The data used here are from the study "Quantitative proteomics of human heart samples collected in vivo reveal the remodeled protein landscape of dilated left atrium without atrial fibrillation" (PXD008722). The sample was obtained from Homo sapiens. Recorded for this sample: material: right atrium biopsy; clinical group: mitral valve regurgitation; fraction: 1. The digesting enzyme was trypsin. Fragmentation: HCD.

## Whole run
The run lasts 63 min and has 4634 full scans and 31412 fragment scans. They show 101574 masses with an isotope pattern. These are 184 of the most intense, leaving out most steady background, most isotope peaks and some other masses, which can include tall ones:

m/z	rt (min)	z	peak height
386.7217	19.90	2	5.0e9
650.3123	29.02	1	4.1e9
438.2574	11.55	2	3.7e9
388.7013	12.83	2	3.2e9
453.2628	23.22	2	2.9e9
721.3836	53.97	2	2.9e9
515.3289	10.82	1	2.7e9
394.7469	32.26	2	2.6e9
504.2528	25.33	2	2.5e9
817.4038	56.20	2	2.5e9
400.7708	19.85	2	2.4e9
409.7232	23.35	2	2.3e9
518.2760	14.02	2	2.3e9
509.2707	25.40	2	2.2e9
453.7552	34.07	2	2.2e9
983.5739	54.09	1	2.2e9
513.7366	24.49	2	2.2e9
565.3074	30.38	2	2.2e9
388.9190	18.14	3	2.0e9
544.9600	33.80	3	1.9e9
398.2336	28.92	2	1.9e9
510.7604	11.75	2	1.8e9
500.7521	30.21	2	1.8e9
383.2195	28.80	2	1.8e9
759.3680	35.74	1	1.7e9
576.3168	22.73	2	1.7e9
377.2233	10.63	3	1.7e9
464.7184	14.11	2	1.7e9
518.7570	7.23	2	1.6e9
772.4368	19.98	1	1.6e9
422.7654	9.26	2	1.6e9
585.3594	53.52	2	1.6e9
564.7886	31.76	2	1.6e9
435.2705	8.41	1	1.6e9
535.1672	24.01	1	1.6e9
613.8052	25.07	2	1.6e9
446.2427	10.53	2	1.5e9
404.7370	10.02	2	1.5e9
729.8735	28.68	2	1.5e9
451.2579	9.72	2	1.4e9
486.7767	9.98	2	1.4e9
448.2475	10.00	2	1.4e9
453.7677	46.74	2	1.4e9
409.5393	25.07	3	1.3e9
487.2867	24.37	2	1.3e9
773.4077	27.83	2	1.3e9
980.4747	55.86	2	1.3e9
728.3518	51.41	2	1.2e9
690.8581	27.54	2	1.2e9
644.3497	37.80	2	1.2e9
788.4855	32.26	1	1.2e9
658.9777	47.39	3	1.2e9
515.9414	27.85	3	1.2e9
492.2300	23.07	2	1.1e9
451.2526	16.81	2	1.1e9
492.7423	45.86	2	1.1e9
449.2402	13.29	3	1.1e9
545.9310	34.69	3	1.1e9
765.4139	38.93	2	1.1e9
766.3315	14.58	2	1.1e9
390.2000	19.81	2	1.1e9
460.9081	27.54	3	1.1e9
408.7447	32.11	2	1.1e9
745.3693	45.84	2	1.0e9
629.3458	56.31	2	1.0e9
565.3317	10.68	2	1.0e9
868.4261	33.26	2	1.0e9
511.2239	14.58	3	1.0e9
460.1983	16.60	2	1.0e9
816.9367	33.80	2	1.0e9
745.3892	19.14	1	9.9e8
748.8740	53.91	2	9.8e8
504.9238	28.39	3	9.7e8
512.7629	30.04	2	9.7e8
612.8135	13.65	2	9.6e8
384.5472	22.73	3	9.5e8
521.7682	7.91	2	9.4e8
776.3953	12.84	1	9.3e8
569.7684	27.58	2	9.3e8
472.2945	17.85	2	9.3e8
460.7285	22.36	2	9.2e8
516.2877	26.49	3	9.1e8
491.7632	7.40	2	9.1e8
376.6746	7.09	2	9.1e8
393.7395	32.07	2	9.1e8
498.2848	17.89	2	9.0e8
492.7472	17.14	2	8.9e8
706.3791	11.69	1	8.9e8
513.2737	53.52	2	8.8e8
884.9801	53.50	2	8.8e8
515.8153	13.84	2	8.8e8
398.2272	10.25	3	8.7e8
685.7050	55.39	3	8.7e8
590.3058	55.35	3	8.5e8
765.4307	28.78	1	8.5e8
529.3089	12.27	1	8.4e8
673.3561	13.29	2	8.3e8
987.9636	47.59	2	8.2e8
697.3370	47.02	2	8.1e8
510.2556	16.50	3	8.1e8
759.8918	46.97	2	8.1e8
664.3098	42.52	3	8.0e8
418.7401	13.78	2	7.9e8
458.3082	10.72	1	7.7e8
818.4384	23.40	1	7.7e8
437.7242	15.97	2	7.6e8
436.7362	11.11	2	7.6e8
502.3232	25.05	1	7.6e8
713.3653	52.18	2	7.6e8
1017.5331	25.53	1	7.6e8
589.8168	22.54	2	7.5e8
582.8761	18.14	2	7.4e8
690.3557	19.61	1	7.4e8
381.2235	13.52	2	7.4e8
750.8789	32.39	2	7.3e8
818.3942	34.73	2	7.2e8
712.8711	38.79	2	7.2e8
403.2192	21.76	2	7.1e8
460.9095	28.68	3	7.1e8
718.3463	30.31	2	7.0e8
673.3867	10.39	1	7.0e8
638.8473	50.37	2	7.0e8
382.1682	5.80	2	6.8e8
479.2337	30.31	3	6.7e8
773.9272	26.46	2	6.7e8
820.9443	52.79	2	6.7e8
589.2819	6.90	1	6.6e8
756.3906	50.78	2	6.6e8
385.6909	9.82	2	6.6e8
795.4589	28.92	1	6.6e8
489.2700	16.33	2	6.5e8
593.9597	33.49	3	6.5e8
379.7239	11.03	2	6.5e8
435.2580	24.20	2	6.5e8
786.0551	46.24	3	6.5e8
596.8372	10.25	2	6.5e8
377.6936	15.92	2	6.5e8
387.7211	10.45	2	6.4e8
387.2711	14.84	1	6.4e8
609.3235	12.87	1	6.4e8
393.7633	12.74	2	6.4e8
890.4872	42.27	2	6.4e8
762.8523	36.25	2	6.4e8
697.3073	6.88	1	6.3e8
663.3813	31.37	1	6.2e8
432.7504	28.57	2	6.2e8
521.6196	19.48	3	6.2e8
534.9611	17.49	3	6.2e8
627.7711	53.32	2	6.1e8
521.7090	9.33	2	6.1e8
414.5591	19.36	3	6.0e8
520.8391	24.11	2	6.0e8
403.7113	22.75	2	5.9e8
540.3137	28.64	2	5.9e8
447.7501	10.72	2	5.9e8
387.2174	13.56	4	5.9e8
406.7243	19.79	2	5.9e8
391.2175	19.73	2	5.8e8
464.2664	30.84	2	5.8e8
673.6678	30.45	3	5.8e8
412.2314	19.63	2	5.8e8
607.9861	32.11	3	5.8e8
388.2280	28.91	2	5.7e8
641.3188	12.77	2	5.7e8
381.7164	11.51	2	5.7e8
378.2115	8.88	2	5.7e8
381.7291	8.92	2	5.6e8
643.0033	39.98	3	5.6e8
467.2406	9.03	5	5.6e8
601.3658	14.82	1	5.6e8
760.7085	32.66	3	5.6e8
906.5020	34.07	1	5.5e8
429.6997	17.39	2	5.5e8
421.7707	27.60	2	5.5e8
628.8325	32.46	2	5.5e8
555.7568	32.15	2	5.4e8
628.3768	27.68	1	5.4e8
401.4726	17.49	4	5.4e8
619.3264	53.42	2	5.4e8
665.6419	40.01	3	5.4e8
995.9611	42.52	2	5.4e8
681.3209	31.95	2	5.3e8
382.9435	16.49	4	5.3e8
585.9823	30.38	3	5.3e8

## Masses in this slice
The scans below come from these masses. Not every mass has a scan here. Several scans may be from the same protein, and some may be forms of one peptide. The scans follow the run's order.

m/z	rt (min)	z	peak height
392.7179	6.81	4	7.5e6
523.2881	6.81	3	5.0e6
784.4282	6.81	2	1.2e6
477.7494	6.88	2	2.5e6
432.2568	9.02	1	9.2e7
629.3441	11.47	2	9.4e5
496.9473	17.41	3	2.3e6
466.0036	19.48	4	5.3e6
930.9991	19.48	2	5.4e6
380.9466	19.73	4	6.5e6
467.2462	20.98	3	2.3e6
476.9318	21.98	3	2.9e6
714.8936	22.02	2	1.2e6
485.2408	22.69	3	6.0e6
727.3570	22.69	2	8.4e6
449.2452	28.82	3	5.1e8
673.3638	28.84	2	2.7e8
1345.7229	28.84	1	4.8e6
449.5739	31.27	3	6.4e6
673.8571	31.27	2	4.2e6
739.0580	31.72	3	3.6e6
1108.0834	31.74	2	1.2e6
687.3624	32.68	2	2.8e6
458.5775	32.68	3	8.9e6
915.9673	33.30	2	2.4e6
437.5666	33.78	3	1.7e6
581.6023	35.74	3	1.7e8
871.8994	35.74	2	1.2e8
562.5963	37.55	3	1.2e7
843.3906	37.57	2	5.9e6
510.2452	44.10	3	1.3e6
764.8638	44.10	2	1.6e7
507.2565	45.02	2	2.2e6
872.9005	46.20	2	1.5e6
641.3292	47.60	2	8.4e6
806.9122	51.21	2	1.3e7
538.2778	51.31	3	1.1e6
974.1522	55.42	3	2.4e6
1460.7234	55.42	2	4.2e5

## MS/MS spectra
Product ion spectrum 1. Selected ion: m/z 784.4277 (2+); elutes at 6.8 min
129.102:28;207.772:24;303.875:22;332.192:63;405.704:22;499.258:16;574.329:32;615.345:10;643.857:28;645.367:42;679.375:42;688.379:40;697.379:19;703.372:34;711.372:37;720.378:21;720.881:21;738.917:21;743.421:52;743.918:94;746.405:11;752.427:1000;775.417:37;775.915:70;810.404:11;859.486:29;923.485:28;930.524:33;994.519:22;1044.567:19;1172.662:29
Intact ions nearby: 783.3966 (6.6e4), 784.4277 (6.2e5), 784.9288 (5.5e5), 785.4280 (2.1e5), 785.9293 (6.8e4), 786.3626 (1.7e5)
Interpretation: RM(+15.99)GHAGAIIAGGKGGAK (0.90)
Identified fragments:
129.102 y1-H2O+
332.192 y4+
405.704 b8++
574.329 y7+
645.367 y8+
711.372 b16++
746.405 b8-CH4SO+
752.427 precursor-CH4SO++
775.417 precursor-H2O++
775.915 precursor-NH3++
810.404 b8+
859.486 b9-CH4SO+
923.485 b9+
930.524 b10-CH4SO+
994.519 b10+
1044.567 b12-CH4SO+
1172.662 b13-CH4SO+

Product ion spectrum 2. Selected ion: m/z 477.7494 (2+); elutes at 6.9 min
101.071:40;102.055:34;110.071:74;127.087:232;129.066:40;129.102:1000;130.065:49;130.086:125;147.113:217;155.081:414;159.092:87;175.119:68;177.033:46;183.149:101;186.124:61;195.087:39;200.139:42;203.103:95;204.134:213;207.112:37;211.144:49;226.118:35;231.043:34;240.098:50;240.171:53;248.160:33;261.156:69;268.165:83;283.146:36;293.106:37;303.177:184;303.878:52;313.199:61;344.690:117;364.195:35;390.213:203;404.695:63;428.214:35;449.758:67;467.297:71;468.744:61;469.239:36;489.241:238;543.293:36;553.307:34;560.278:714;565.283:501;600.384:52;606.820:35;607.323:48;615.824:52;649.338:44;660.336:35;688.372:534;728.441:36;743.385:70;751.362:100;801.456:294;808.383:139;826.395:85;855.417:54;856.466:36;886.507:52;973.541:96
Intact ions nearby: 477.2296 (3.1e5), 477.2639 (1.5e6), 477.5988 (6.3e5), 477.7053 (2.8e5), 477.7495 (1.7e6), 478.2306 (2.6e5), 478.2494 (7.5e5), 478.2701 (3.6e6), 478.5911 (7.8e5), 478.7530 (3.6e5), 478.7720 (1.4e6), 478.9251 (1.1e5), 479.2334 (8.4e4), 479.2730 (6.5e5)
Interpretation: VGRHDWGK (0.99)
Identified fragments:
110.071 immonium H
129.102 a2+
130.086 y1-NH3+
147.113 y1+
159.092 immonium W
186.124 y2-H2O+
204.134 y2+
283.146 b5++
313.199 b3+
390.213 y3+
404.695 b7++
428.214 y7++
468.744 precursor-H2O++
469.239 precursor-NH3++
565.283 b5+
751.362 b6+
808.383 b7+
855.417 y7+

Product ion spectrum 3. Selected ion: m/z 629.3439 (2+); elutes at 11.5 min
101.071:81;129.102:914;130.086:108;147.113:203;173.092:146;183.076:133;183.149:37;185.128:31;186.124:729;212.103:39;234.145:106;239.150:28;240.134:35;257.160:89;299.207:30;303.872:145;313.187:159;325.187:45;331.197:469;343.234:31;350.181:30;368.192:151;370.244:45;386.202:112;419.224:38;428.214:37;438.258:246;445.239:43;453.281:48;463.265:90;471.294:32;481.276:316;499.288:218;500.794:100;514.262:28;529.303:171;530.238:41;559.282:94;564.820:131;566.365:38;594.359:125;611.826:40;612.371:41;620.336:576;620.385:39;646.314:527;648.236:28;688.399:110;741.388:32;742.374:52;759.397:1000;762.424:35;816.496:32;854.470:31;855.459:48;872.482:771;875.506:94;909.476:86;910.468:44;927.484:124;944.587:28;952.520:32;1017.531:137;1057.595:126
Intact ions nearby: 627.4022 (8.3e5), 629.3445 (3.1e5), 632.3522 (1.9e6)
Interpretation: EAGKILSNNPSK (0.99)
Identified fragments:
129.102 y1-H2O+
130.086 y1-NH3+
147.113 y1+
173.092 a2+
183.076 b2-H2O+
186.124 int. GK
212.103 int. NP
234.145 y2+
257.160 int. AGK
299.207 int. GKI
313.187 y3-H2O+
331.197 y3+
368.192 b4-H2O+
370.244 int. AGKI
386.202 b4+
428.214 y4-NH3+
445.239 y4+
471.294 a5+
481.276 b5-H2O+
499.288 b5+
500.794 y9++
529.303 y10++
559.282 y5+
564.820 y11++
594.359 b6-H2O+
612.371 b6+
620.336 precursor-H2O++
646.314 y6+
741.388 y7-H2O+
742.374 y7-NH3+
759.397 y7+
854.470 y8-H2O+
855.459 y8-NH3+
872.482 y8+
909.476 b9-H2O+
910.468 b9-NH3+
927.484 b9+
1057.595 y10+

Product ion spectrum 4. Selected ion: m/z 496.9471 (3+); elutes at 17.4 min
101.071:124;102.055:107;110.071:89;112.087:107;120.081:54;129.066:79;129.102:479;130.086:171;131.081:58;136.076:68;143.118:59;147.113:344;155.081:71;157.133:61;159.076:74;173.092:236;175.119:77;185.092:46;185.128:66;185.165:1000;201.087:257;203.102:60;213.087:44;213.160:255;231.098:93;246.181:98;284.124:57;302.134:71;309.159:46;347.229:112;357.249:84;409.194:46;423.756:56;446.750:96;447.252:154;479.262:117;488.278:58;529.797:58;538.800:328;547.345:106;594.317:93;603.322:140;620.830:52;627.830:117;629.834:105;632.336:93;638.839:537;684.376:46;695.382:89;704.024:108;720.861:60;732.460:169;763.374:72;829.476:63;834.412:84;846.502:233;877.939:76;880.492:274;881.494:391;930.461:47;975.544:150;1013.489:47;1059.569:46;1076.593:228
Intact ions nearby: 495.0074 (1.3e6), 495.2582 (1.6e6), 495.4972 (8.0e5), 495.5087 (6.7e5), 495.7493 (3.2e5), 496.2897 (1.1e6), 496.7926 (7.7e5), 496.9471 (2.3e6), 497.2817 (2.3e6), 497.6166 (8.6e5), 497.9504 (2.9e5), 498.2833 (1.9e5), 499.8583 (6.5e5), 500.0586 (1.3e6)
Interpretation: VIAETENGKTVTVK (0.99)
Identified fragments:
102.055 immonium E
129.102 y1-H2O+
130.086 y1-NH3+
147.113 y1+
157.133 int. IA-CO
173.092 int. AE-CO
185.128 int. IA
185.165 a2+
201.087 int. AE
203.102 int. ET-CO
213.087 int. ET-H2O
213.160 b2+
231.098 int. ET
246.181 y2+
284.124 int. AET-H2O
302.134 int. AET
347.229 y3+
423.756 y8++
488.278 y9++
529.797 y10-H2O++
538.800 y10++
547.345 y5+
594.317 y11-H2O++
603.322 y11++
629.834 y12-H2O++
638.839 y12++
695.382 y13++
732.460 y7+
829.476 y8-NH3+
846.502 y8+
975.544 y9+
1059.569 y10-NH3+
1076.593 y10+

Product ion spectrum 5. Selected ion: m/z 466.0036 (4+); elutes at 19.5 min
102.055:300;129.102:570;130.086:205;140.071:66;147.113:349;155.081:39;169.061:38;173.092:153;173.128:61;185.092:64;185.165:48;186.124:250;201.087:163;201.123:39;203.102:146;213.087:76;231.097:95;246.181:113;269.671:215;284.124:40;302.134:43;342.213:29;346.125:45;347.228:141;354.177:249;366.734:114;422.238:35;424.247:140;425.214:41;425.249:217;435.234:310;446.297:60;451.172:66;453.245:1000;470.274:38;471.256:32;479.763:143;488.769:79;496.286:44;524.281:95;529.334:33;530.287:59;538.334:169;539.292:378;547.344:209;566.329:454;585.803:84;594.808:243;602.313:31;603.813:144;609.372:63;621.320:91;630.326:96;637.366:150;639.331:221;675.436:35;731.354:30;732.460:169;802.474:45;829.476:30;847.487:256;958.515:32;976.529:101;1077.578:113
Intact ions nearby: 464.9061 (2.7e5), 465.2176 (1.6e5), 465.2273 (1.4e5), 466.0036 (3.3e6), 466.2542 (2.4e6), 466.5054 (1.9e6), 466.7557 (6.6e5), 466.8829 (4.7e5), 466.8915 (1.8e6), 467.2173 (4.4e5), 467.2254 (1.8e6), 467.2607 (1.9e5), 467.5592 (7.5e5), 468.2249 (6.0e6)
Relative to scan 4, the neutral mass is about 372.17 Da heavier. The peaks in common include that scan's y1+, y2+, y3+, y5+ and y7+.
Interpretation: EGGKVIAETEN(+0.98)GKTVTVK (0.99)
Identified fragments:
102.055 a1+
129.102 y1-H2O+
130.086 y1-NH3+
147.113 y1+
169.061 b2-H2O+
173.092 int. AE-CO
173.128 int. TV-CO
186.124 int. GK
201.087 int. AE
201.123 int. TV
203.102 int. ET-CO
213.087 int. ET-H2O
231.097 int. ET
246.181 y2+
284.124 int. AET-H2O
302.134 int. AET
342.213 int. GGKV
346.125 int. TEN(+0.98)
347.228 y3+
354.177 b4-H2O+
366.734 y7++
424.247 y8++
446.297 y4+
453.245 b5-H2O+
471.256 b5+
479.763 y9-H2O++
488.769 y9++
529.334 y5-H2O+
530.287 y10-H2O++
539.292 y10++
547.344 y5+
566.329 b6-H2O+
594.808 y11-H2O++
603.813 y11++
630.326 y12-H2O++
637.366 b7-H2O+
639.331 y12++
675.436 y6+
732.460 y7+
829.476 y8-H2O+
847.487 y8+
958.515 y9-H2O+
976.529 y9+
1077.578 y10+

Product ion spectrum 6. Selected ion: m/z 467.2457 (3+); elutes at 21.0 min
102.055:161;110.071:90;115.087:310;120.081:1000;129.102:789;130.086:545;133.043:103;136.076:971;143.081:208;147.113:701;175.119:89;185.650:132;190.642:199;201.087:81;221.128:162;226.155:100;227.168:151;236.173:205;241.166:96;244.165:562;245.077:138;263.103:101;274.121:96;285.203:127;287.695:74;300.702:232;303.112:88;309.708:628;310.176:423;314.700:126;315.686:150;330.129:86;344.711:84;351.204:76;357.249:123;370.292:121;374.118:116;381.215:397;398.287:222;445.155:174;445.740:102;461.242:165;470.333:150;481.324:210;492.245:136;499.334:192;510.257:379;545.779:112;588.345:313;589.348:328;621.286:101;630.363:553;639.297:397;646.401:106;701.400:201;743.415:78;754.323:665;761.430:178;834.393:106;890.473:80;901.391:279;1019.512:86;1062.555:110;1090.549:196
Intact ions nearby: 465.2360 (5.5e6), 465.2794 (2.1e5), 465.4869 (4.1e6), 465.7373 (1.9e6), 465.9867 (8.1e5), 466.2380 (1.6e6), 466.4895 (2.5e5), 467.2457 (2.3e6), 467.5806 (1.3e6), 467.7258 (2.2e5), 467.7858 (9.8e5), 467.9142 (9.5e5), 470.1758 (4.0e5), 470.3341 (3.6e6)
Interpretation: RKLTFDEEAYK (0.99)
Identified fragments:
102.055 immonium E
120.081 immonium F
129.102 y1-H2O+
130.086 y1-NH3+
136.076 immonium Y
147.113 y1+
190.642 b3-H2O++
201.087 int. EA
241.166 b4-H2O++
245.077 int. DE
263.103 int. FD
285.203 b2+
310.176 y2+
314.700 b5-H2O++
330.129 int. EEA
370.292 a3+
374.118 int. DEE
381.215 y3+
398.287 b3+
445.155 int. DEEA
445.740 b7++
461.242 precursor-H2O+++
481.324 b4-H2O+
492.245 y4-H2O+
499.334 b4+
510.257 y4+
545.779 b9++
621.286 y5-H2O+
639.297 y5+
646.401 b5+
743.415 b6-H2O+
754.323 y6+
761.430 b6+
890.473 b7+
901.391 y7+
1019.512 b8+
1062.555 a9+
1090.549 b9+

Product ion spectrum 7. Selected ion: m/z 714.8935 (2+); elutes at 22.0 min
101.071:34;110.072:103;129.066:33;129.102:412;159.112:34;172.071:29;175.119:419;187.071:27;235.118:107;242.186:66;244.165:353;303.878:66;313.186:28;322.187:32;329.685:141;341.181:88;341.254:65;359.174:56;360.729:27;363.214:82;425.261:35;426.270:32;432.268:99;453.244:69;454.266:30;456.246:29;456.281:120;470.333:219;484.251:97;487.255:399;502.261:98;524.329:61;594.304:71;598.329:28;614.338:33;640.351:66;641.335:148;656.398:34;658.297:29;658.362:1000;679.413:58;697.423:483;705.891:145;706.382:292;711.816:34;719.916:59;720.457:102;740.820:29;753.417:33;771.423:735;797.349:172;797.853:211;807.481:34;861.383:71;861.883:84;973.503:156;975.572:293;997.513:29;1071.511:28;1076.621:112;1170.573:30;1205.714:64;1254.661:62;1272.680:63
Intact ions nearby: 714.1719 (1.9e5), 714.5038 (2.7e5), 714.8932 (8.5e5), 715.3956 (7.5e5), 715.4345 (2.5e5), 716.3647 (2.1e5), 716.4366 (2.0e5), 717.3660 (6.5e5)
Interpretation: KLVDSLDPETRR (0.99)
Identified fragments:
175.119 y1+
242.186 b2+
341.254 b3+
432.268 y3+
456.281 b4+
484.251 int. PETR
487.255 y8++
594.304 y10++
640.351 y5-H2O+
641.335 y5-NH3+
656.398 b6+
658.362 y5+
705.891 precursor-H2O++
706.382 precursor-NH3++
753.417 b7-H2O+
771.423 b7+
973.503 y8+
997.513 b9+
1071.511 y9-NH3+
1170.573 y10-NH3+
1254.661 b11+

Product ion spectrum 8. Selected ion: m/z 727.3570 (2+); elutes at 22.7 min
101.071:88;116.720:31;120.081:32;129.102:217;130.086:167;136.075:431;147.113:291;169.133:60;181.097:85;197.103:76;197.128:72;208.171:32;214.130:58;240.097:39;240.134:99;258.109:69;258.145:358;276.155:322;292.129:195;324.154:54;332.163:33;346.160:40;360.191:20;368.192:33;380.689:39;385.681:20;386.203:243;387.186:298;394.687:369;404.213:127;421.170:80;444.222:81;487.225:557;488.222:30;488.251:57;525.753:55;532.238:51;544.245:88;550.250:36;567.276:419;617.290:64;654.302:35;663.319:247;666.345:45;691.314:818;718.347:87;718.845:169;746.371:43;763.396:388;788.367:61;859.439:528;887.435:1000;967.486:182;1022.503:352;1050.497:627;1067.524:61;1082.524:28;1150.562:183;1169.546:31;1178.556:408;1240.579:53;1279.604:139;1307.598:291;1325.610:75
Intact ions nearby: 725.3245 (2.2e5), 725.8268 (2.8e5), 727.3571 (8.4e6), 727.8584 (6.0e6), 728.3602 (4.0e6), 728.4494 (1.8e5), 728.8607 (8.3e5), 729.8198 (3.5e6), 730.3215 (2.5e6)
Interpretation: GRASDGFPVYQEK (0.99)
Identified fragments:
101.071 immonium Q
120.081 immonium F
129.102 y1-H2O+
130.086 y1-NH3+
136.075 immonium Y
147.113 y1+
169.133 int. PV-CO
197.103 b2-NH3+
197.128 int. PV
214.130 b2+
240.097 int. QE-H2O
258.109 int. QE
258.145 y2-H2O+
276.155 y2+
292.129 int. YQ
346.160 b7++
360.191 int. PVY
385.681 b8-H2O++
386.203 y3-H2O+
387.186 y3-NH3+
394.687 b8++
404.213 y3+
421.170 int. YQE
444.222 b9++
487.225 b5+
488.251 int. PVYQ
525.753 b10++
544.245 b6+
550.250 y4-NH3+
567.276 y4+
617.290 int. PVYQE
654.302 b12++
663.319 a7+
666.345 y5+
691.314 b7+
718.347 precursor-H2O++
718.845 precursor-NH3++
746.371 y6-NH3+
763.396 y6+
788.367 b8+
859.439 a9+
887.435 b9+
967.486 y8+
1022.503 a10+
1050.497 b10+
1150.562 a11+
1169.546 y10+
1178.556 b11+
1240.579 y11+
1279.604 a12+
1307.598 b12+

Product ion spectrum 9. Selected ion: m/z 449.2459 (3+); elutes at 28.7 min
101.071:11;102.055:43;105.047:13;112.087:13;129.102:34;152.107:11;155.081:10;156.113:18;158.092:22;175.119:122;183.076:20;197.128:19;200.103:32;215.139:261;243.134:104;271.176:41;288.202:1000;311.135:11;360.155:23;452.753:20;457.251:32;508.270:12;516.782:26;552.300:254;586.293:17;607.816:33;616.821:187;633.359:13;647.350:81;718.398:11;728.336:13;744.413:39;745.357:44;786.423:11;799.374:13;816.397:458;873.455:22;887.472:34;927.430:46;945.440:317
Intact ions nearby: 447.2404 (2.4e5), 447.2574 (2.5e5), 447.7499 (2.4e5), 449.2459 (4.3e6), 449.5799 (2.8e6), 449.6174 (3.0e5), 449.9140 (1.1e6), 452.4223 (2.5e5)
Interpretation: LEAQTRPFDIR (0.99)
Identified fragments:
101.071 immonium Q
102.055 immonium E
112.087 immonium R-NH3
158.092 y1-NH3+
175.119 y1+
200.103 int. AQ
215.139 a2+
243.134 b2+
271.176 y2-NH3+
288.202 y2+
360.155 int. PFD
452.753 y7++
457.251 int. AQTR
508.270 y8-NH3++
516.782 y8++
552.300 y9++
607.816 y10-H2O++
616.821 y10++
647.350 y5+
786.423 y6-NH3+
887.472 y7-NH3+

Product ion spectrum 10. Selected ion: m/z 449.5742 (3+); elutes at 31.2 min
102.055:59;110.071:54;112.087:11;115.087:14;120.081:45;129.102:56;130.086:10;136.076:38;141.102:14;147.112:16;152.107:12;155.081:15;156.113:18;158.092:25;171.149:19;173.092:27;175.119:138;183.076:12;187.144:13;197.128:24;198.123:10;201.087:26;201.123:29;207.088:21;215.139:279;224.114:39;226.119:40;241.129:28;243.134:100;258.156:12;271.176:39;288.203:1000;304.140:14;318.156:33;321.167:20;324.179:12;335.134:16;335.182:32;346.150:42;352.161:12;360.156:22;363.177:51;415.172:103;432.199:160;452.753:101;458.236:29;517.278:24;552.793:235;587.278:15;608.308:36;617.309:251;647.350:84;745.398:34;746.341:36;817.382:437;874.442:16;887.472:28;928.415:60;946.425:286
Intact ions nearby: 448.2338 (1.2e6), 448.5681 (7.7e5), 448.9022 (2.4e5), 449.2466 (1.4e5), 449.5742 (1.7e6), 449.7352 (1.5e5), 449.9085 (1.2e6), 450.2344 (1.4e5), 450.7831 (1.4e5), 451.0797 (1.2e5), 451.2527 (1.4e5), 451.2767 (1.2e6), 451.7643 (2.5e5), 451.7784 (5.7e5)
Compared with scan 9, the neutral mass is about 0.98 Da heavier. Shared peaks include that scan's b2+, y1+, y2+, y5+ and y7++. Shifted by that mass, divided by the ion's charge: scan 9's y8++ to 517.278, y9++ to 552.793, y10++ to 617.309.
Interpretation: LEAQ(+0.98)TRPFDIR (0.99)
Identified fragments:
102.055 immonium E
112.087 immonium R-NH3
120.081 immonium F
158.092 y1-NH3+
173.092 int. EA-CO
175.119 y1+
183.076 int. EA-H2O
201.087 int. EA
215.139 a2+
243.134 b2+
258.156 int. TR
271.176 y2-NH3+
288.203 y2+
324.179 y5++
360.156 int. PFD
452.753 y7++
458.236 int. AQ(+0.98)TR
517.278 y8++
552.793 y9++
608.308 y10-H2O++
617.309 y10++
647.350 y5+
887.472 y7-NH3+

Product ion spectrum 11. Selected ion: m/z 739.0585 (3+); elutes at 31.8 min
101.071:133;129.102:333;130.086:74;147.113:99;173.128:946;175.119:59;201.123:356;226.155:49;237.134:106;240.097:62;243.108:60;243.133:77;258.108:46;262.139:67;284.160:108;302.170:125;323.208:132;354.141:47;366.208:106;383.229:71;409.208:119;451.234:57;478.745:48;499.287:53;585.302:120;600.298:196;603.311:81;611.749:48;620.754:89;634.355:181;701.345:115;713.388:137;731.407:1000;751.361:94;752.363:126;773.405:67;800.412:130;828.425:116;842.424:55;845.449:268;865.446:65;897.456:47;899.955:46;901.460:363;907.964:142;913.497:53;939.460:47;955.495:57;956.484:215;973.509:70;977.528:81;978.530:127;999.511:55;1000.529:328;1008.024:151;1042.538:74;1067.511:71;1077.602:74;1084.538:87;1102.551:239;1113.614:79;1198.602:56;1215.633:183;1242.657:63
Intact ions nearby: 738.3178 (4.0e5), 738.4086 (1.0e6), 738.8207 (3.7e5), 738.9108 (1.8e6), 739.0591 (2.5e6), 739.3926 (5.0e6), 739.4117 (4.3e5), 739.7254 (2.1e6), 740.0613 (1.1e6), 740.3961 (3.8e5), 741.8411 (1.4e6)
Interpretation: TVTVKEDQVLQ(+0.98)QNPPKFDK (0.99)
Identified fragments:
101.071 immonium Q
129.102 y1-H2O+
130.086 y1-NH3+
147.113 y1+
173.128 a2+
201.123 b2+
226.155 int. PK
243.108 int. QN
243.133 int. LQ(+0.98)
258.108 int. Q(+0.98)Q
262.139 y2+
284.160 b3-H2O+
302.170 b3+
323.208 int. PPK
366.208 y6++
383.229 b4-H2O+
409.208 y3+
451.234 b8++
478.745 y8-NH3++
585.302 int. PPKFD
634.355 y5+
731.407 y6+
773.405 b7+
828.425 y7-NH3+
845.449 y7+
901.460 b8+
907.964 y15++
955.495 y8-H2O+
956.484 y8-NH3+
973.509 y8+
999.511 y17-NH3++
1000.529 b9+
1008.024 y17++
1084.538 y9-H2O+
1102.551 y9+
1113.614 b10+
1198.602 y10-NH3+
1215.633 y10+
1242.657 b11+

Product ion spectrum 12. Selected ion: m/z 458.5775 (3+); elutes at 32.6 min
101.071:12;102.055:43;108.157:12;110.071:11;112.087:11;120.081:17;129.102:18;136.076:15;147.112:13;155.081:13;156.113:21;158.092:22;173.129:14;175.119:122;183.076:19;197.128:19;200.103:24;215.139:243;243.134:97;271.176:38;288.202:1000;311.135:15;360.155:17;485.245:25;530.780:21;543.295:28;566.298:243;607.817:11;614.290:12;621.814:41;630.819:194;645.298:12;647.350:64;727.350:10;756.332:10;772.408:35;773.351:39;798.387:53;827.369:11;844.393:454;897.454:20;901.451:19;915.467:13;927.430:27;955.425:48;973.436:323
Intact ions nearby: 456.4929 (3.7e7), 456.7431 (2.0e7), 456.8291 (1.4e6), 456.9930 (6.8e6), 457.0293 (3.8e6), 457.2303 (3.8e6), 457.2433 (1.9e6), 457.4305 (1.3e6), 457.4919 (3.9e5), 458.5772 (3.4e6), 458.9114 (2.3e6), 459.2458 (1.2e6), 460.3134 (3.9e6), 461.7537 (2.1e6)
Compared with scan 9, the neutral mass is about 27.99 Da heavier. Recurring here: that scan's b2+, y1+, y2+ and y5+. Moved by the same mass, divided by the ion's charge: scan 9's y8++ to 530.780, y9++ to 566.298, y10++ to 630.819.
Interpretation: LEAQT(+27.99)RPFDIR (0.85)
Identified fragments:
101.071 immonium Q
102.055 immonium E
112.087 immonium R-NH3
120.081 immonium F
158.092 y1-NH3+
175.119 y1+
200.103 int. AQ
215.139 a2+
243.134 b2+
271.176 y2-NH3+
288.202 y2+
360.155 int. PFD
485.245 int. AQT(+27.99)R
530.780 y8++
566.298 y9++
621.814 y10-H2O++
630.819 y10++
647.350 y5+
915.467 y7-NH3+

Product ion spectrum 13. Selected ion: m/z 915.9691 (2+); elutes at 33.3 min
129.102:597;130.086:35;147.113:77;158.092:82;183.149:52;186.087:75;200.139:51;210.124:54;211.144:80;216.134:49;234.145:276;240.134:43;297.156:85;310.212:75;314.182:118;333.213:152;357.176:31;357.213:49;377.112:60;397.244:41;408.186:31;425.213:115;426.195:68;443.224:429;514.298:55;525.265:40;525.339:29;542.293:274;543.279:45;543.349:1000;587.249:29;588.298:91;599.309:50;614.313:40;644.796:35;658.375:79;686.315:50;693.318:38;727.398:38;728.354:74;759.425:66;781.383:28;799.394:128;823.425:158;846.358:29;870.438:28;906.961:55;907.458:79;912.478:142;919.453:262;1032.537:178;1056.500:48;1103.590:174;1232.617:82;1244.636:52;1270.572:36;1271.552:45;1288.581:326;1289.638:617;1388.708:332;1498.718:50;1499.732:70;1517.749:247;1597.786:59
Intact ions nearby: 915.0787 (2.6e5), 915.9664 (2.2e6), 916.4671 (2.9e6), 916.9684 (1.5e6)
Interpretation: NAKEVGEAIC(+57.02)TDPLVSK (0.99)
Identified fragments:
129.102 y1-H2O+
130.086 y1-NH3+
147.113 y1+
158.092 a2+
183.149 int. PL-CO
186.087 b2+
200.139 int. AK
211.144 int. PL
216.134 y2-H2O+
234.145 y2+
297.156 b3-NH3+
310.212 int. PLV
314.182 b3+
333.213 y3+
357.176 int. VGEA
357.213 int. KEV
377.112 int. C(+57.02)TD
397.244 int. PLVS
425.213 b4-H2O+
426.195 b4-NH3+
443.224 b4+
514.298 a5+
525.265 b5-NH3+
525.339 y5-H2O+
542.293 b5+
543.349 y5+
599.309 b6+
644.796 b12++
658.375 y6+
693.318 b13++
728.354 b7+
759.425 y7+
781.383 b8-H2O+
799.394 b8+
823.425 y15++
906.961 precursor-H2O++
907.458 precursor-NH3++
912.478 b9+
919.453 y8+
1032.537 y9+
1232.617 y11+
1270.572 b12-H2O+
1271.552 b12-NH3+
1288.581 b12+
1289.638 y12+
1388.708 y13+
1498.718 b14+
1499.732 y14-H2O+
1517.749 y14+
1597.786 b15+

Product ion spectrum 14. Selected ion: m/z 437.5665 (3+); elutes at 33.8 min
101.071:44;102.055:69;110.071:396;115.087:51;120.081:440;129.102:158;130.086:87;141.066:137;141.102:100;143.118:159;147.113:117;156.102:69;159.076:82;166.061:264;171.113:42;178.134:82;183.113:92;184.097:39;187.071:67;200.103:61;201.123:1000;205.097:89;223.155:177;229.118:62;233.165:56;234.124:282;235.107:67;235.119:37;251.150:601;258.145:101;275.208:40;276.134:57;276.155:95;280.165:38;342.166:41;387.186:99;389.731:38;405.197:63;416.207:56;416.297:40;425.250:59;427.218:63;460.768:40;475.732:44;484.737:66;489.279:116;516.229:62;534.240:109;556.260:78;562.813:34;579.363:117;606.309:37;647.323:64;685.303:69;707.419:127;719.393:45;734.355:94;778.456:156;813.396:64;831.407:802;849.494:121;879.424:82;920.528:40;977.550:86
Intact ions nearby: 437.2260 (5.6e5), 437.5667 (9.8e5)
Interpretation: ADFGAAAQYLRK (0.99)
Identified fragments:
101.071 immonium Q
120.081 immonium F
129.102 y1-H2O+
130.086 y1-NH3+
147.113 y1+
159.076 a2+
187.071 b2+
200.103 int. GAA
276.134 int. FGA
389.731 y6++
416.297 y3+
425.250 y7++
460.768 y8++
489.279 y9++
562.813 y10++
579.363 y4+
707.419 y5+
778.456 y6+
849.494 y7+
920.528 y8+
977.550 y9+

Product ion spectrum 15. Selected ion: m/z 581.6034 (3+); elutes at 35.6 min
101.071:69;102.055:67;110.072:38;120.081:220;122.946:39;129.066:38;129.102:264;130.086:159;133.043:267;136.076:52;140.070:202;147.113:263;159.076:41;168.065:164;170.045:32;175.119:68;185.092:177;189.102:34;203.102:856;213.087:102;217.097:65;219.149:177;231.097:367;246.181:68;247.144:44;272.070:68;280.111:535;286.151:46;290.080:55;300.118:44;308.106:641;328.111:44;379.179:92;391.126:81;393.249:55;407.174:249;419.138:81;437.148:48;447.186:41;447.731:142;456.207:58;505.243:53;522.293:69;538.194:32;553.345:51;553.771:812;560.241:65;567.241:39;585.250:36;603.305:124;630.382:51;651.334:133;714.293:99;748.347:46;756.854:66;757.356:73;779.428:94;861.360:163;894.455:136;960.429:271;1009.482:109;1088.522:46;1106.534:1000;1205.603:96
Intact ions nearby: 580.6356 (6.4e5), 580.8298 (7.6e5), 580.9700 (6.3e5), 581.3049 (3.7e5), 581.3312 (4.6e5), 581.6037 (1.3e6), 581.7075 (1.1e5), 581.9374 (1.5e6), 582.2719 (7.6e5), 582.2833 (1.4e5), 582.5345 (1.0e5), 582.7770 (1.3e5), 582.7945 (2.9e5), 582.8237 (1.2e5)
Interpretation: TEC(+57.02)FVPDDKEEFVK (0.99)
Identified fragments:
102.055 immonium E
120.081 immonium F
129.102 y1-H2O+
130.086 y1-NH3+
133.043 immonium C(cam)
147.113 y1+
203.102 a2+
213.087 b2-H2O+
219.149 int. FV-CO
231.097 b2+
246.181 y2+
247.144 int. FV
272.070 int. EC(+57.02)-H2O
280.111 int. C(+57.02)F-CO
290.080 int. EC(+57.02)
308.106 int. C(+57.02)F
328.111 int. PDD
391.126 b3+
393.249 y3+
407.174 int. C(+57.02)FV
419.138 int. EC(+57.02)F-H2O
437.148 int. EC(+57.02)F
447.731 y7++
456.207 int. PDDK
505.243 y8++
522.293 y4+
538.194 b4+
553.771 y9++
585.250 int. PDDKE
603.305 y10++
651.334 y5+
714.293 int. PDDKEE
748.347 y12-NH3++
756.854 y12++
757.356 y12++ M+1
779.428 y6+
894.455 y7+
1009.482 y8+
1088.522 y9-H2O+
1106.534 y9+
1205.603 y10+

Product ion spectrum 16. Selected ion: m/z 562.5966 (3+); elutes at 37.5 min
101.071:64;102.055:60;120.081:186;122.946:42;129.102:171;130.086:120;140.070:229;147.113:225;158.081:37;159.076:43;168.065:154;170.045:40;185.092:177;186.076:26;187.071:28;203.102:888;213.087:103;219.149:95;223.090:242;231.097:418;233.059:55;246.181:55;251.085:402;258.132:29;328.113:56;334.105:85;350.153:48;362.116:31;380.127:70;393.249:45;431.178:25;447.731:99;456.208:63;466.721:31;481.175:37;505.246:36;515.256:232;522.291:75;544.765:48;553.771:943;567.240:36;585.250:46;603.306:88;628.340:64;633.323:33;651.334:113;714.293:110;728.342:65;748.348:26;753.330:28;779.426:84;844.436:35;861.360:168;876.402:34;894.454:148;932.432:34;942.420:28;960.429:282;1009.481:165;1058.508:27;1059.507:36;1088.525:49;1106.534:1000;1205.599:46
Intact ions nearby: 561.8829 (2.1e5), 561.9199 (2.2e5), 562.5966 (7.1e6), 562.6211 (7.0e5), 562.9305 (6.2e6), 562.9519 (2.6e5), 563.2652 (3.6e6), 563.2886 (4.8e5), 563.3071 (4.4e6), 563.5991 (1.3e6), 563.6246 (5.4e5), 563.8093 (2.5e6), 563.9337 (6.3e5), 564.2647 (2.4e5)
Relative to scan 15, this peptide measures about 57.02 Da lighter. Recurring here: scan 15's y7+, y7++, y8+, y8++, y9+, y9++, y10+ and y10++. Shifted by that mass, divided by the ion's charge: scan 15's b3+ to 334.105, b4+ to 481.175, y12++ to 728.342.
Interpretation: TECFVPDDKEEFVK (0.99)
Identified fragments:
102.055 immonium E
120.081 immonium F
129.102 y1-H2O+
130.086 y1-NH3+
147.113 y1+
203.102 a2+
213.087 b2-H2O+
223.090 int. CF-CO
231.097 b2+
233.059 int. EC
246.181 y2+
251.085 int. CF
328.113 int. PDD
334.105 b3+
350.153 int. CFV
362.116 int. ECF-H2O
380.127 int. ECF
393.249 y3+
447.731 y7++
456.208 int. PDDK
481.175 b4+
505.246 y8++
522.291 y4+
544.765 y9-H2O++
553.771 y9++
585.250 int. PDDKE
603.306 y10++
633.323 y5-H2O+
651.334 y5+
714.293 int. PDDKEE
728.342 y12++
779.426 y6+
894.454 y7+
1009.481 y8+
1088.525 y9-H2O+
1106.534 y9+
1205.599 y10+

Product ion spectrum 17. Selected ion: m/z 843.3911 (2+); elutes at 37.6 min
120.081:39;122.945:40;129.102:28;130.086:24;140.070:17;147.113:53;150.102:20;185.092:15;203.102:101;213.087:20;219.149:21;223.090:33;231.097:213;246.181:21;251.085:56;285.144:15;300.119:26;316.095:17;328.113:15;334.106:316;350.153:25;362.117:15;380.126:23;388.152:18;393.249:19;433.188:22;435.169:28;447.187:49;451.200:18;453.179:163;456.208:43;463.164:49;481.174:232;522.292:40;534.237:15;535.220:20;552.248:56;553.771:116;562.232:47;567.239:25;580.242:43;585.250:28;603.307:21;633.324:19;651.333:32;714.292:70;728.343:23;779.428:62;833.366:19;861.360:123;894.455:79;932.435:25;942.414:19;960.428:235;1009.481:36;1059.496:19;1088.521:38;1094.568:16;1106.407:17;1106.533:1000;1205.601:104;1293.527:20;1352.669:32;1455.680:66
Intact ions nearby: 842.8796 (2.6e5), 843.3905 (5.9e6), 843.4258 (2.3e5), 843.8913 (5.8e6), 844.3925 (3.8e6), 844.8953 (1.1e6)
The same neutral mass as scan 16, in a different charge state and at about the same time. Shared peaks include scan 16's y6+, y7+, y8+, y9+, y9++, y10+, y10++ and y12++.
Interpretation: TECFVPDDKEEFVK (0.99)
Identified fragments:
120.081 immonium F
129.102 y1-H2O+
130.086 y1-NH3+
147.113 y1+
203.102 a2+
213.087 b2-H2O+
223.090 int. CF-CO
231.097 b2+
246.181 y2+
251.085 int. CF
316.095 b3-H2O+
328.113 int. PDD
334.106 b3+
350.153 int. CFV
362.117 int. ECF-H2O
380.126 int. ECF
393.249 y3+
453.179 a4+
456.208 int. PDDK
463.164 b4-H2O+
481.174 b4+
522.292 y4+
552.248 a5+
553.771 y9++
562.232 b5-H2O+
580.242 b5+
585.250 int. PDDKE
603.307 y10++
633.324 y5-H2O+
651.333 y5+
714.292 int. PDDKEE
728.343 y12++
779.428 y6+
894.455 y7+
1009.481 y8+
1088.521 y9-H2O+
1106.533 y9+
1205.601 y10+
1293.527 b11+
1352.669 y11+
1455.680 y12+

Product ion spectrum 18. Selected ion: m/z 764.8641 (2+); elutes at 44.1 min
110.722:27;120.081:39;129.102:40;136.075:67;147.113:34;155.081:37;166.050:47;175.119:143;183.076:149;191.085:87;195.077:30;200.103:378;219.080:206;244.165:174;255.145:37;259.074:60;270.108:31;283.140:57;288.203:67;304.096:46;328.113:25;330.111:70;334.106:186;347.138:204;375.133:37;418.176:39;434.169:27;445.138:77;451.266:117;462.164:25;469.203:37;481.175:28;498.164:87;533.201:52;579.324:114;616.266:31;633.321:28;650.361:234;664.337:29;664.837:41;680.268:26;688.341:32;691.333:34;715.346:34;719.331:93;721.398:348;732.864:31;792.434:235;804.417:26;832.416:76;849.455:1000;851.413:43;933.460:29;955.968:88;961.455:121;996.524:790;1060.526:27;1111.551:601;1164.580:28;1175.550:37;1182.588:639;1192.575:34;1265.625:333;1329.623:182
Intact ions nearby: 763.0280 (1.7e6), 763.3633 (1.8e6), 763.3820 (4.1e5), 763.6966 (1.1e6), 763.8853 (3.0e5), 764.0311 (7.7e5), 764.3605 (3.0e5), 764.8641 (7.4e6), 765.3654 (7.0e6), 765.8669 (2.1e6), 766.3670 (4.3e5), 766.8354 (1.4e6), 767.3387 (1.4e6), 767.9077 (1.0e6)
Interpretation: AQM(+15.99)ADFGAAAQYLR (0.99)
Identified fragments:
120.081 immonium F
136.075 immonium Y
175.119 y1+
183.076 b2-NH3+
191.085 int. M(+15.99)A-CO
200.103 b2+
219.080 int. M(+15.99)A
283.140 b3-CH4SO+
288.203 y2+
330.111 b3-NH3+
334.106 int. M(+15.99)AD
347.138 b3+
418.176 b4+
451.266 y3+
462.164 int. QM(+15.99)AD
469.203 b5-CH4SO+
481.175 int. M(+15.99)ADF
533.201 b5+
579.324 y4+
650.361 y5+
680.268 b6+
721.398 y6+
732.864 precursor-CH4SO++
792.434 y7+
849.455 y8+
996.524 y9+
1111.551 y10+
1164.580 y11-H2O+
1182.588 y11+
1265.625 y12-CH4SO+
1329.623 y12+

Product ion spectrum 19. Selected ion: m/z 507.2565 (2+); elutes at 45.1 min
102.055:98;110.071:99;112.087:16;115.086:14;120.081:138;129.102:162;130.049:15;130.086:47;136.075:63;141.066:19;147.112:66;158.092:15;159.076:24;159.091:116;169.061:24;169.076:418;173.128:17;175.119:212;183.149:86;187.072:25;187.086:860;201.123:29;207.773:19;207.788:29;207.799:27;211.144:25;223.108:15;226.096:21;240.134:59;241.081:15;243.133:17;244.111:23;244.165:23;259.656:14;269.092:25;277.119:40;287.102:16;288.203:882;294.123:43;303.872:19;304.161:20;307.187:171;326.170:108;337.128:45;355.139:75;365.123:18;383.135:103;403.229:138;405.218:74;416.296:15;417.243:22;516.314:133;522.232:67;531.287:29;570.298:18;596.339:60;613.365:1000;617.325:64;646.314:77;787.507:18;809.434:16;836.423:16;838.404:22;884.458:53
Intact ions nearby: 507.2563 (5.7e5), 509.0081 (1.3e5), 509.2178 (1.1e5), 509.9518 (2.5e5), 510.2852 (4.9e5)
Interpretation: unidentified

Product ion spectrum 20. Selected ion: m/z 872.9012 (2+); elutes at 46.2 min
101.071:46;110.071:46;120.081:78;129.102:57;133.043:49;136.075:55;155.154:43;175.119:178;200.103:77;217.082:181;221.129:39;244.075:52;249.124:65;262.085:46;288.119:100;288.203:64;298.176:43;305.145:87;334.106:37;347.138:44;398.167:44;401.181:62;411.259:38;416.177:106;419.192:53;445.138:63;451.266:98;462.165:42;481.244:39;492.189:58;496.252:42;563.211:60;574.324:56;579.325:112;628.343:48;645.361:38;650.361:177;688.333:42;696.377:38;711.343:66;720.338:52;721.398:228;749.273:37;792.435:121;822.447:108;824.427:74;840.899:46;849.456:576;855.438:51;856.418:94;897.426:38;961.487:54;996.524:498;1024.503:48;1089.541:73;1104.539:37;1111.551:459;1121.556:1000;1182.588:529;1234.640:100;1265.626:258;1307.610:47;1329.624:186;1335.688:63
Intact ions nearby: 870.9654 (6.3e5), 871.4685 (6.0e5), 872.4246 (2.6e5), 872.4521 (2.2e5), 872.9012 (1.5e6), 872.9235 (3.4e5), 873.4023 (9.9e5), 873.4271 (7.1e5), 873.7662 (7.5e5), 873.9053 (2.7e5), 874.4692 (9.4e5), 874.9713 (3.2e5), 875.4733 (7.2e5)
Compared with scan 18, the neutral mass is about 216.07 Da heavier. Shared peaks include scan 18's y5+, y6+, y7+, y8+, y9+, y10+, y11+ and y12+. Moved by the same mass: scan 18's b2+ to 416.177 (b4+ here), b3+ to 563.211 (b5+ here), b5+ to 749.273 (b7+ here).
Interpretation: TDAQM(+15.99)ADFGAAAQYLR (0.99)
Identified fragments:
101.071 immonium Q
120.081 immonium F
136.075 immonium Y
175.119 y1+
200.103 int. AQ
217.082 b2+
288.119 b3+
288.203 y2+
334.106 int. M(+15.99)AD
347.138 int. AQM(+15.99)
398.167 b4-H2O+
416.177 b4+
451.266 y3+
462.165 int. DAQM(+15.99)
563.211 b5+
579.325 y4+
650.361 y5+
720.338 y13-H2O++
721.398 y6+
749.273 b7+
792.435 y7+
840.899 precursor-CH4SO++
849.456 y8+
996.524 y9+
1111.551 y10+
1182.588 y11+
1265.626 y12-CH4SO+
1329.624 y12+

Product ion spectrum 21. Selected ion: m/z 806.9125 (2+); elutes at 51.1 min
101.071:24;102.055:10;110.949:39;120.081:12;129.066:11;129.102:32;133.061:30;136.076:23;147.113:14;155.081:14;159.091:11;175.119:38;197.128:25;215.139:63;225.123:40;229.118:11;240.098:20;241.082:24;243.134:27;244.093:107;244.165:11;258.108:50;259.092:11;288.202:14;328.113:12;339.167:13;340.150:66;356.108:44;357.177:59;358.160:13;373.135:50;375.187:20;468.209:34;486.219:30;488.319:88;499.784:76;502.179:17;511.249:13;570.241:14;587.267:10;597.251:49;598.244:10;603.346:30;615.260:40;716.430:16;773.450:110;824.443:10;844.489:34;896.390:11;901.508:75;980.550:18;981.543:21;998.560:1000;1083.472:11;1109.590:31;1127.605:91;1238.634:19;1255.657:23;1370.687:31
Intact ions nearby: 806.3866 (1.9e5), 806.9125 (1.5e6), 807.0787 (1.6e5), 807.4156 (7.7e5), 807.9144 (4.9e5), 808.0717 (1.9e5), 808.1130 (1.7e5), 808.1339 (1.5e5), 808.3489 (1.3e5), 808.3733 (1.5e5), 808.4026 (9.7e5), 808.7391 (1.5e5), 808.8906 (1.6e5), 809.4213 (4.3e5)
Interpretation: ELDQEPGAGLDSLIR (0.99)
Identified fragments:
101.071 immonium Q
102.055 a1+
129.066 int. GA
155.081 int. PG
175.119 y1+
215.139 a2+
225.123 b2-H2O+
229.118 int. LD
240.098 int. QE-H2O
243.134 b2+
244.093 int. DQ
258.108 int. QE
288.202 y2+
340.150 b3-H2O+
357.177 int. LDQ
358.160 b3+
373.135 int. DQE
468.209 b4-H2O+
486.219 b4+
488.319 y4+
499.784 y10++
511.249 int. PGAGLD
587.267 a5+
597.251 b5-H2O+
603.346 y5+
615.260 b5+
716.430 y6+
773.450 y7+
844.489 y8+
901.508 y9+
980.550 y10-H2O+
981.543 y10-NH3+
998.560 y10+
1109.590 y11-H2O+
1127.605 y11+
1238.634 y12-NH3+
1255.657 y12+
1370.687 y13+

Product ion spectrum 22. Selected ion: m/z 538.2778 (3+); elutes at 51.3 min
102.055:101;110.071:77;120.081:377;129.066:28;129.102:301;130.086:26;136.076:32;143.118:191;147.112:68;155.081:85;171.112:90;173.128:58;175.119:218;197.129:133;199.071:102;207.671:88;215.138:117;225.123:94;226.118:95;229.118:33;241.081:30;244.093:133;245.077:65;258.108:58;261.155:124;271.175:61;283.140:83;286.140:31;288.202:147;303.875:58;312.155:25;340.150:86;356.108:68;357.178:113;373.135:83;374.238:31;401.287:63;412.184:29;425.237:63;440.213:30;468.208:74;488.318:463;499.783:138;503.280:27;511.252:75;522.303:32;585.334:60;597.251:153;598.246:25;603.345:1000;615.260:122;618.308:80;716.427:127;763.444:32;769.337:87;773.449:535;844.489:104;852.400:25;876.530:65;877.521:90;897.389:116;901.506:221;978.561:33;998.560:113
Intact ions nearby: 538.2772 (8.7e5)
The same neutral mass as scan 21, in a different charge state and at about the same time. The peaks in common include that scan's y4+, y5+, y6+, y7+, y8+, y9+, y10+ and y10++.
Interpretation: ELDQEPGAGLDSLIR (0.99)
Identified fragments:
102.055 a1+
129.066 int. GA
143.118 int. GL-CO
155.081 int. PG
171.112 int. GL
175.119 y1+
215.138 a2+
225.123 b2-H2O+
226.118 int. PGA
229.118 int. LD
244.093 int. DQ
258.108 int. QE
271.175 y2-NH3+
283.140 int. PGAG
286.140 int. GLD
288.202 y2+
340.150 b3-H2O+
357.178 int. LDQ
373.135 int. DQE
401.287 y3+
412.184 int. QEPG
468.208 b4-H2O+
488.318 y4+
499.783 y10++
511.252 int. PGAGLD
585.334 y5-H2O+
597.251 b5-H2O+
603.345 y5+
615.260 b5+
716.427 y6+
769.337 b7+
773.449 y7+
844.489 y8+
897.389 b9+
901.506 y9+
998.560 y10+

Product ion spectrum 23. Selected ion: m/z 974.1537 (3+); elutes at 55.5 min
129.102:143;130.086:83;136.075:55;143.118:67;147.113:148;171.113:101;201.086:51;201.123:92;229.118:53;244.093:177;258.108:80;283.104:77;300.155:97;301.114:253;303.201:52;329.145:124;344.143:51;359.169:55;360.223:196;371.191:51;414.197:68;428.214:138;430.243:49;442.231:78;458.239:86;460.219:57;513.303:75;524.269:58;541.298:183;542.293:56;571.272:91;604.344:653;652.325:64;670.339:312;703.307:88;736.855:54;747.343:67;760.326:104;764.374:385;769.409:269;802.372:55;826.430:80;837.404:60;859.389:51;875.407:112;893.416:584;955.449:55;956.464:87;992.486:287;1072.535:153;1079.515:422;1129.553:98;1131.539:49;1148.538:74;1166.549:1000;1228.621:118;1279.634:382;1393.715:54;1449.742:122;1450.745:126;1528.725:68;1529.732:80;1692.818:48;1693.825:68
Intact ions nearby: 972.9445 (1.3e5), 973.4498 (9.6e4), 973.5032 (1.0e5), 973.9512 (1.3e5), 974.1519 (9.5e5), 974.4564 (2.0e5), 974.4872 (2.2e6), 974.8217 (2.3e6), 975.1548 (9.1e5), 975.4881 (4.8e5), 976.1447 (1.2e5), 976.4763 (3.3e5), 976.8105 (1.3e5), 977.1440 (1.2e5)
Interpretation: VAEQLEVGM(+15.99)VGVNEGLISSVEC(+57.02)PFGGVK (0.99)
Identified fragments:
129.102 y1-H2O+
130.086 y1-NH3+
143.118 a2+
147.113 y1+
171.113 b2+
201.086 int. AE
201.123 int. IS
229.118 int. EV
244.093 int. NE
258.108 int. EQ
283.104 int. NEG-H2O
300.155 b3+
301.114 int. NEG
303.201 y3+
329.145 int. AEQ
359.169 int. PFGG
360.223 y4+
371.191 int. EQL
414.197 int. NEGL
428.214 b4+
442.231 int. AEQL
458.239 int. PFGGV
513.303 a5+
524.269 b5-NH3+
541.298 b5+
604.344 y6+
652.325 b6-H2O+
670.339 b6+
747.343 y7-NH3+
764.374 y7+
769.409 b7+
826.430 b8+
875.407 y8-H2O+
893.416 y8+
955.449 b9-H2O+
992.486 y9+
1072.535 b10+
1079.515 y10+
1129.553 b11+
1148.538 y11-H2O+
1166.549 y11+
1228.621 b12+
1279.634 y12+
1449.742 y14+
1450.745 y14+ M+1
1528.725 b15+
1529.732 b15+ M+1
1692.818 y16+
1693.825 y16+ M+1

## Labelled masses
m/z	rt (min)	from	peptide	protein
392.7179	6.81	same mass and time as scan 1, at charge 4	RM(+15.99)GHAGAIIAGGKGGAK	SUCLG1
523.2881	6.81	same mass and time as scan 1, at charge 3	RM(+15.99)GHAGAIIAGGKGGAK	SUCLG1
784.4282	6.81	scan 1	RM(+15.99)GHAGAIIAGGKGGAK	SUCLG1
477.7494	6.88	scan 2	VGRHDWGK	ITGB1BP2
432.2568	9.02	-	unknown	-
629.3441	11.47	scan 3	EAGKILSNNPSK	GSS
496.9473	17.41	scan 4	VIAETENGKTVTVK	MYH6
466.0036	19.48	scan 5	EGGKVIAETEN(+0.98)GKTVTVK	MYH6
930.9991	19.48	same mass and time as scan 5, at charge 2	EGGKVIAETEN(+0.98)GKTVTVK	MYH6
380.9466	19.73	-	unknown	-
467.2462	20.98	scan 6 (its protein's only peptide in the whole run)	RKLTFDEEAYK	HTATIP2 (rests on one peptide)
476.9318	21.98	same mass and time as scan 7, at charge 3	KLVDSLDPETRR	MIPEP
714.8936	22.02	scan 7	KLVDSLDPETRR	MIPEP
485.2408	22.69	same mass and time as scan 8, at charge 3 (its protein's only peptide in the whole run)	GRASDGFPVYQEK	ANKMY2 (rests on one peptide)
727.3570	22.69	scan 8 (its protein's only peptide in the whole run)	GRASDGFPVYQEK	ANKMY2 (rests on one peptide)
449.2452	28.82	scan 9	LEAQTRPFDIR	MYH6
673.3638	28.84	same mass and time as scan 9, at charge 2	LEAQTRPFDIR	MYH6
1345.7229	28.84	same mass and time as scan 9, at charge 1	LEAQTRPFDIR	MYH6
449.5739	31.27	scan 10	LEAQ(+0.98)TRPFDIR	MYH6
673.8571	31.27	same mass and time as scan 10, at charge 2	LEAQ(+0.98)TRPFDIR	MYH6
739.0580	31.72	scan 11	TVTVKEDQVLQ(+0.98)QNPPKFDK	MYH6
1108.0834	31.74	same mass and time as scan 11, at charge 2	TVTVKEDQVLQ(+0.98)QNPPKFDK	MYH6
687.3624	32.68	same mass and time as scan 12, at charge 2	LEAQT(+27.99)RPFDIR	MYH6
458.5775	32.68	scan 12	LEAQT(+27.99)RPFDIR	MYH6
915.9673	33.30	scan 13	NAKEVGEAIC(+57.02)TDPLVSK	ALDH5A1
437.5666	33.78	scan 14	ADFGAAAQYLRK	MYH6
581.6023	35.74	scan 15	TEC(+57.02)FVPDDKEEFVK	MYH6
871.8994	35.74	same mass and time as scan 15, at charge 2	TEC(+57.02)FVPDDKEEFVK	MYH6
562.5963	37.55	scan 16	TECFVPDDKEEFVK	MYH6
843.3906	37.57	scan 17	TECFVPDDKEEFVK	MYH6
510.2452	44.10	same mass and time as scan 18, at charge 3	AQM(+15.99)ADFGAAAQYLR	MYH6
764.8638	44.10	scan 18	AQM(+15.99)ADFGAAAQYLR	MYH6
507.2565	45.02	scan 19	unknown	-
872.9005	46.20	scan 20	TDAQM(+15.99)ADFGAAAQYLR	MYH6
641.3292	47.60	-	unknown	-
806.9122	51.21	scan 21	ELDQEPGAGLDSLIR	ITGB1BP2
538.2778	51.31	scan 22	ELDQEPGAGLDSLIR	ITGB1BP2
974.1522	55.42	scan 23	VAEQLEVGM(+15.99)VGVNEGLISSVEC(+57.02)PFGGVK	ALDH5A1
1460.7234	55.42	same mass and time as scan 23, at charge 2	VAEQLEVGM(+15.99)VGVNEGLISSVEC(+57.02)PFGGVK	ALDH5A1

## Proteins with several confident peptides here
- Scans 2, 21 and 22: 2 peptides of Integrin beta-1-binding protein 2 (ITGB1BP2, Q9UKP3). These scans cover residues 130-144 and 205-212 of its 347 residues.
- Scans 4, 5, 9, 10, 11, 12, 14, 15, 16, 17, 18 and 20: 8 peptides of Myosin-6 (MYH6, P13533). These scans cover residues 2-18, 24-48 and 55-86 of its 1939 residues.
- Scans 13 and 23: 2 peptides of Succinate-semialdehyde dehydrogenase, mitochondrial (ALDH5A1, P51649). These scans cover residues 263-279 and 481-508 of its 535 residues.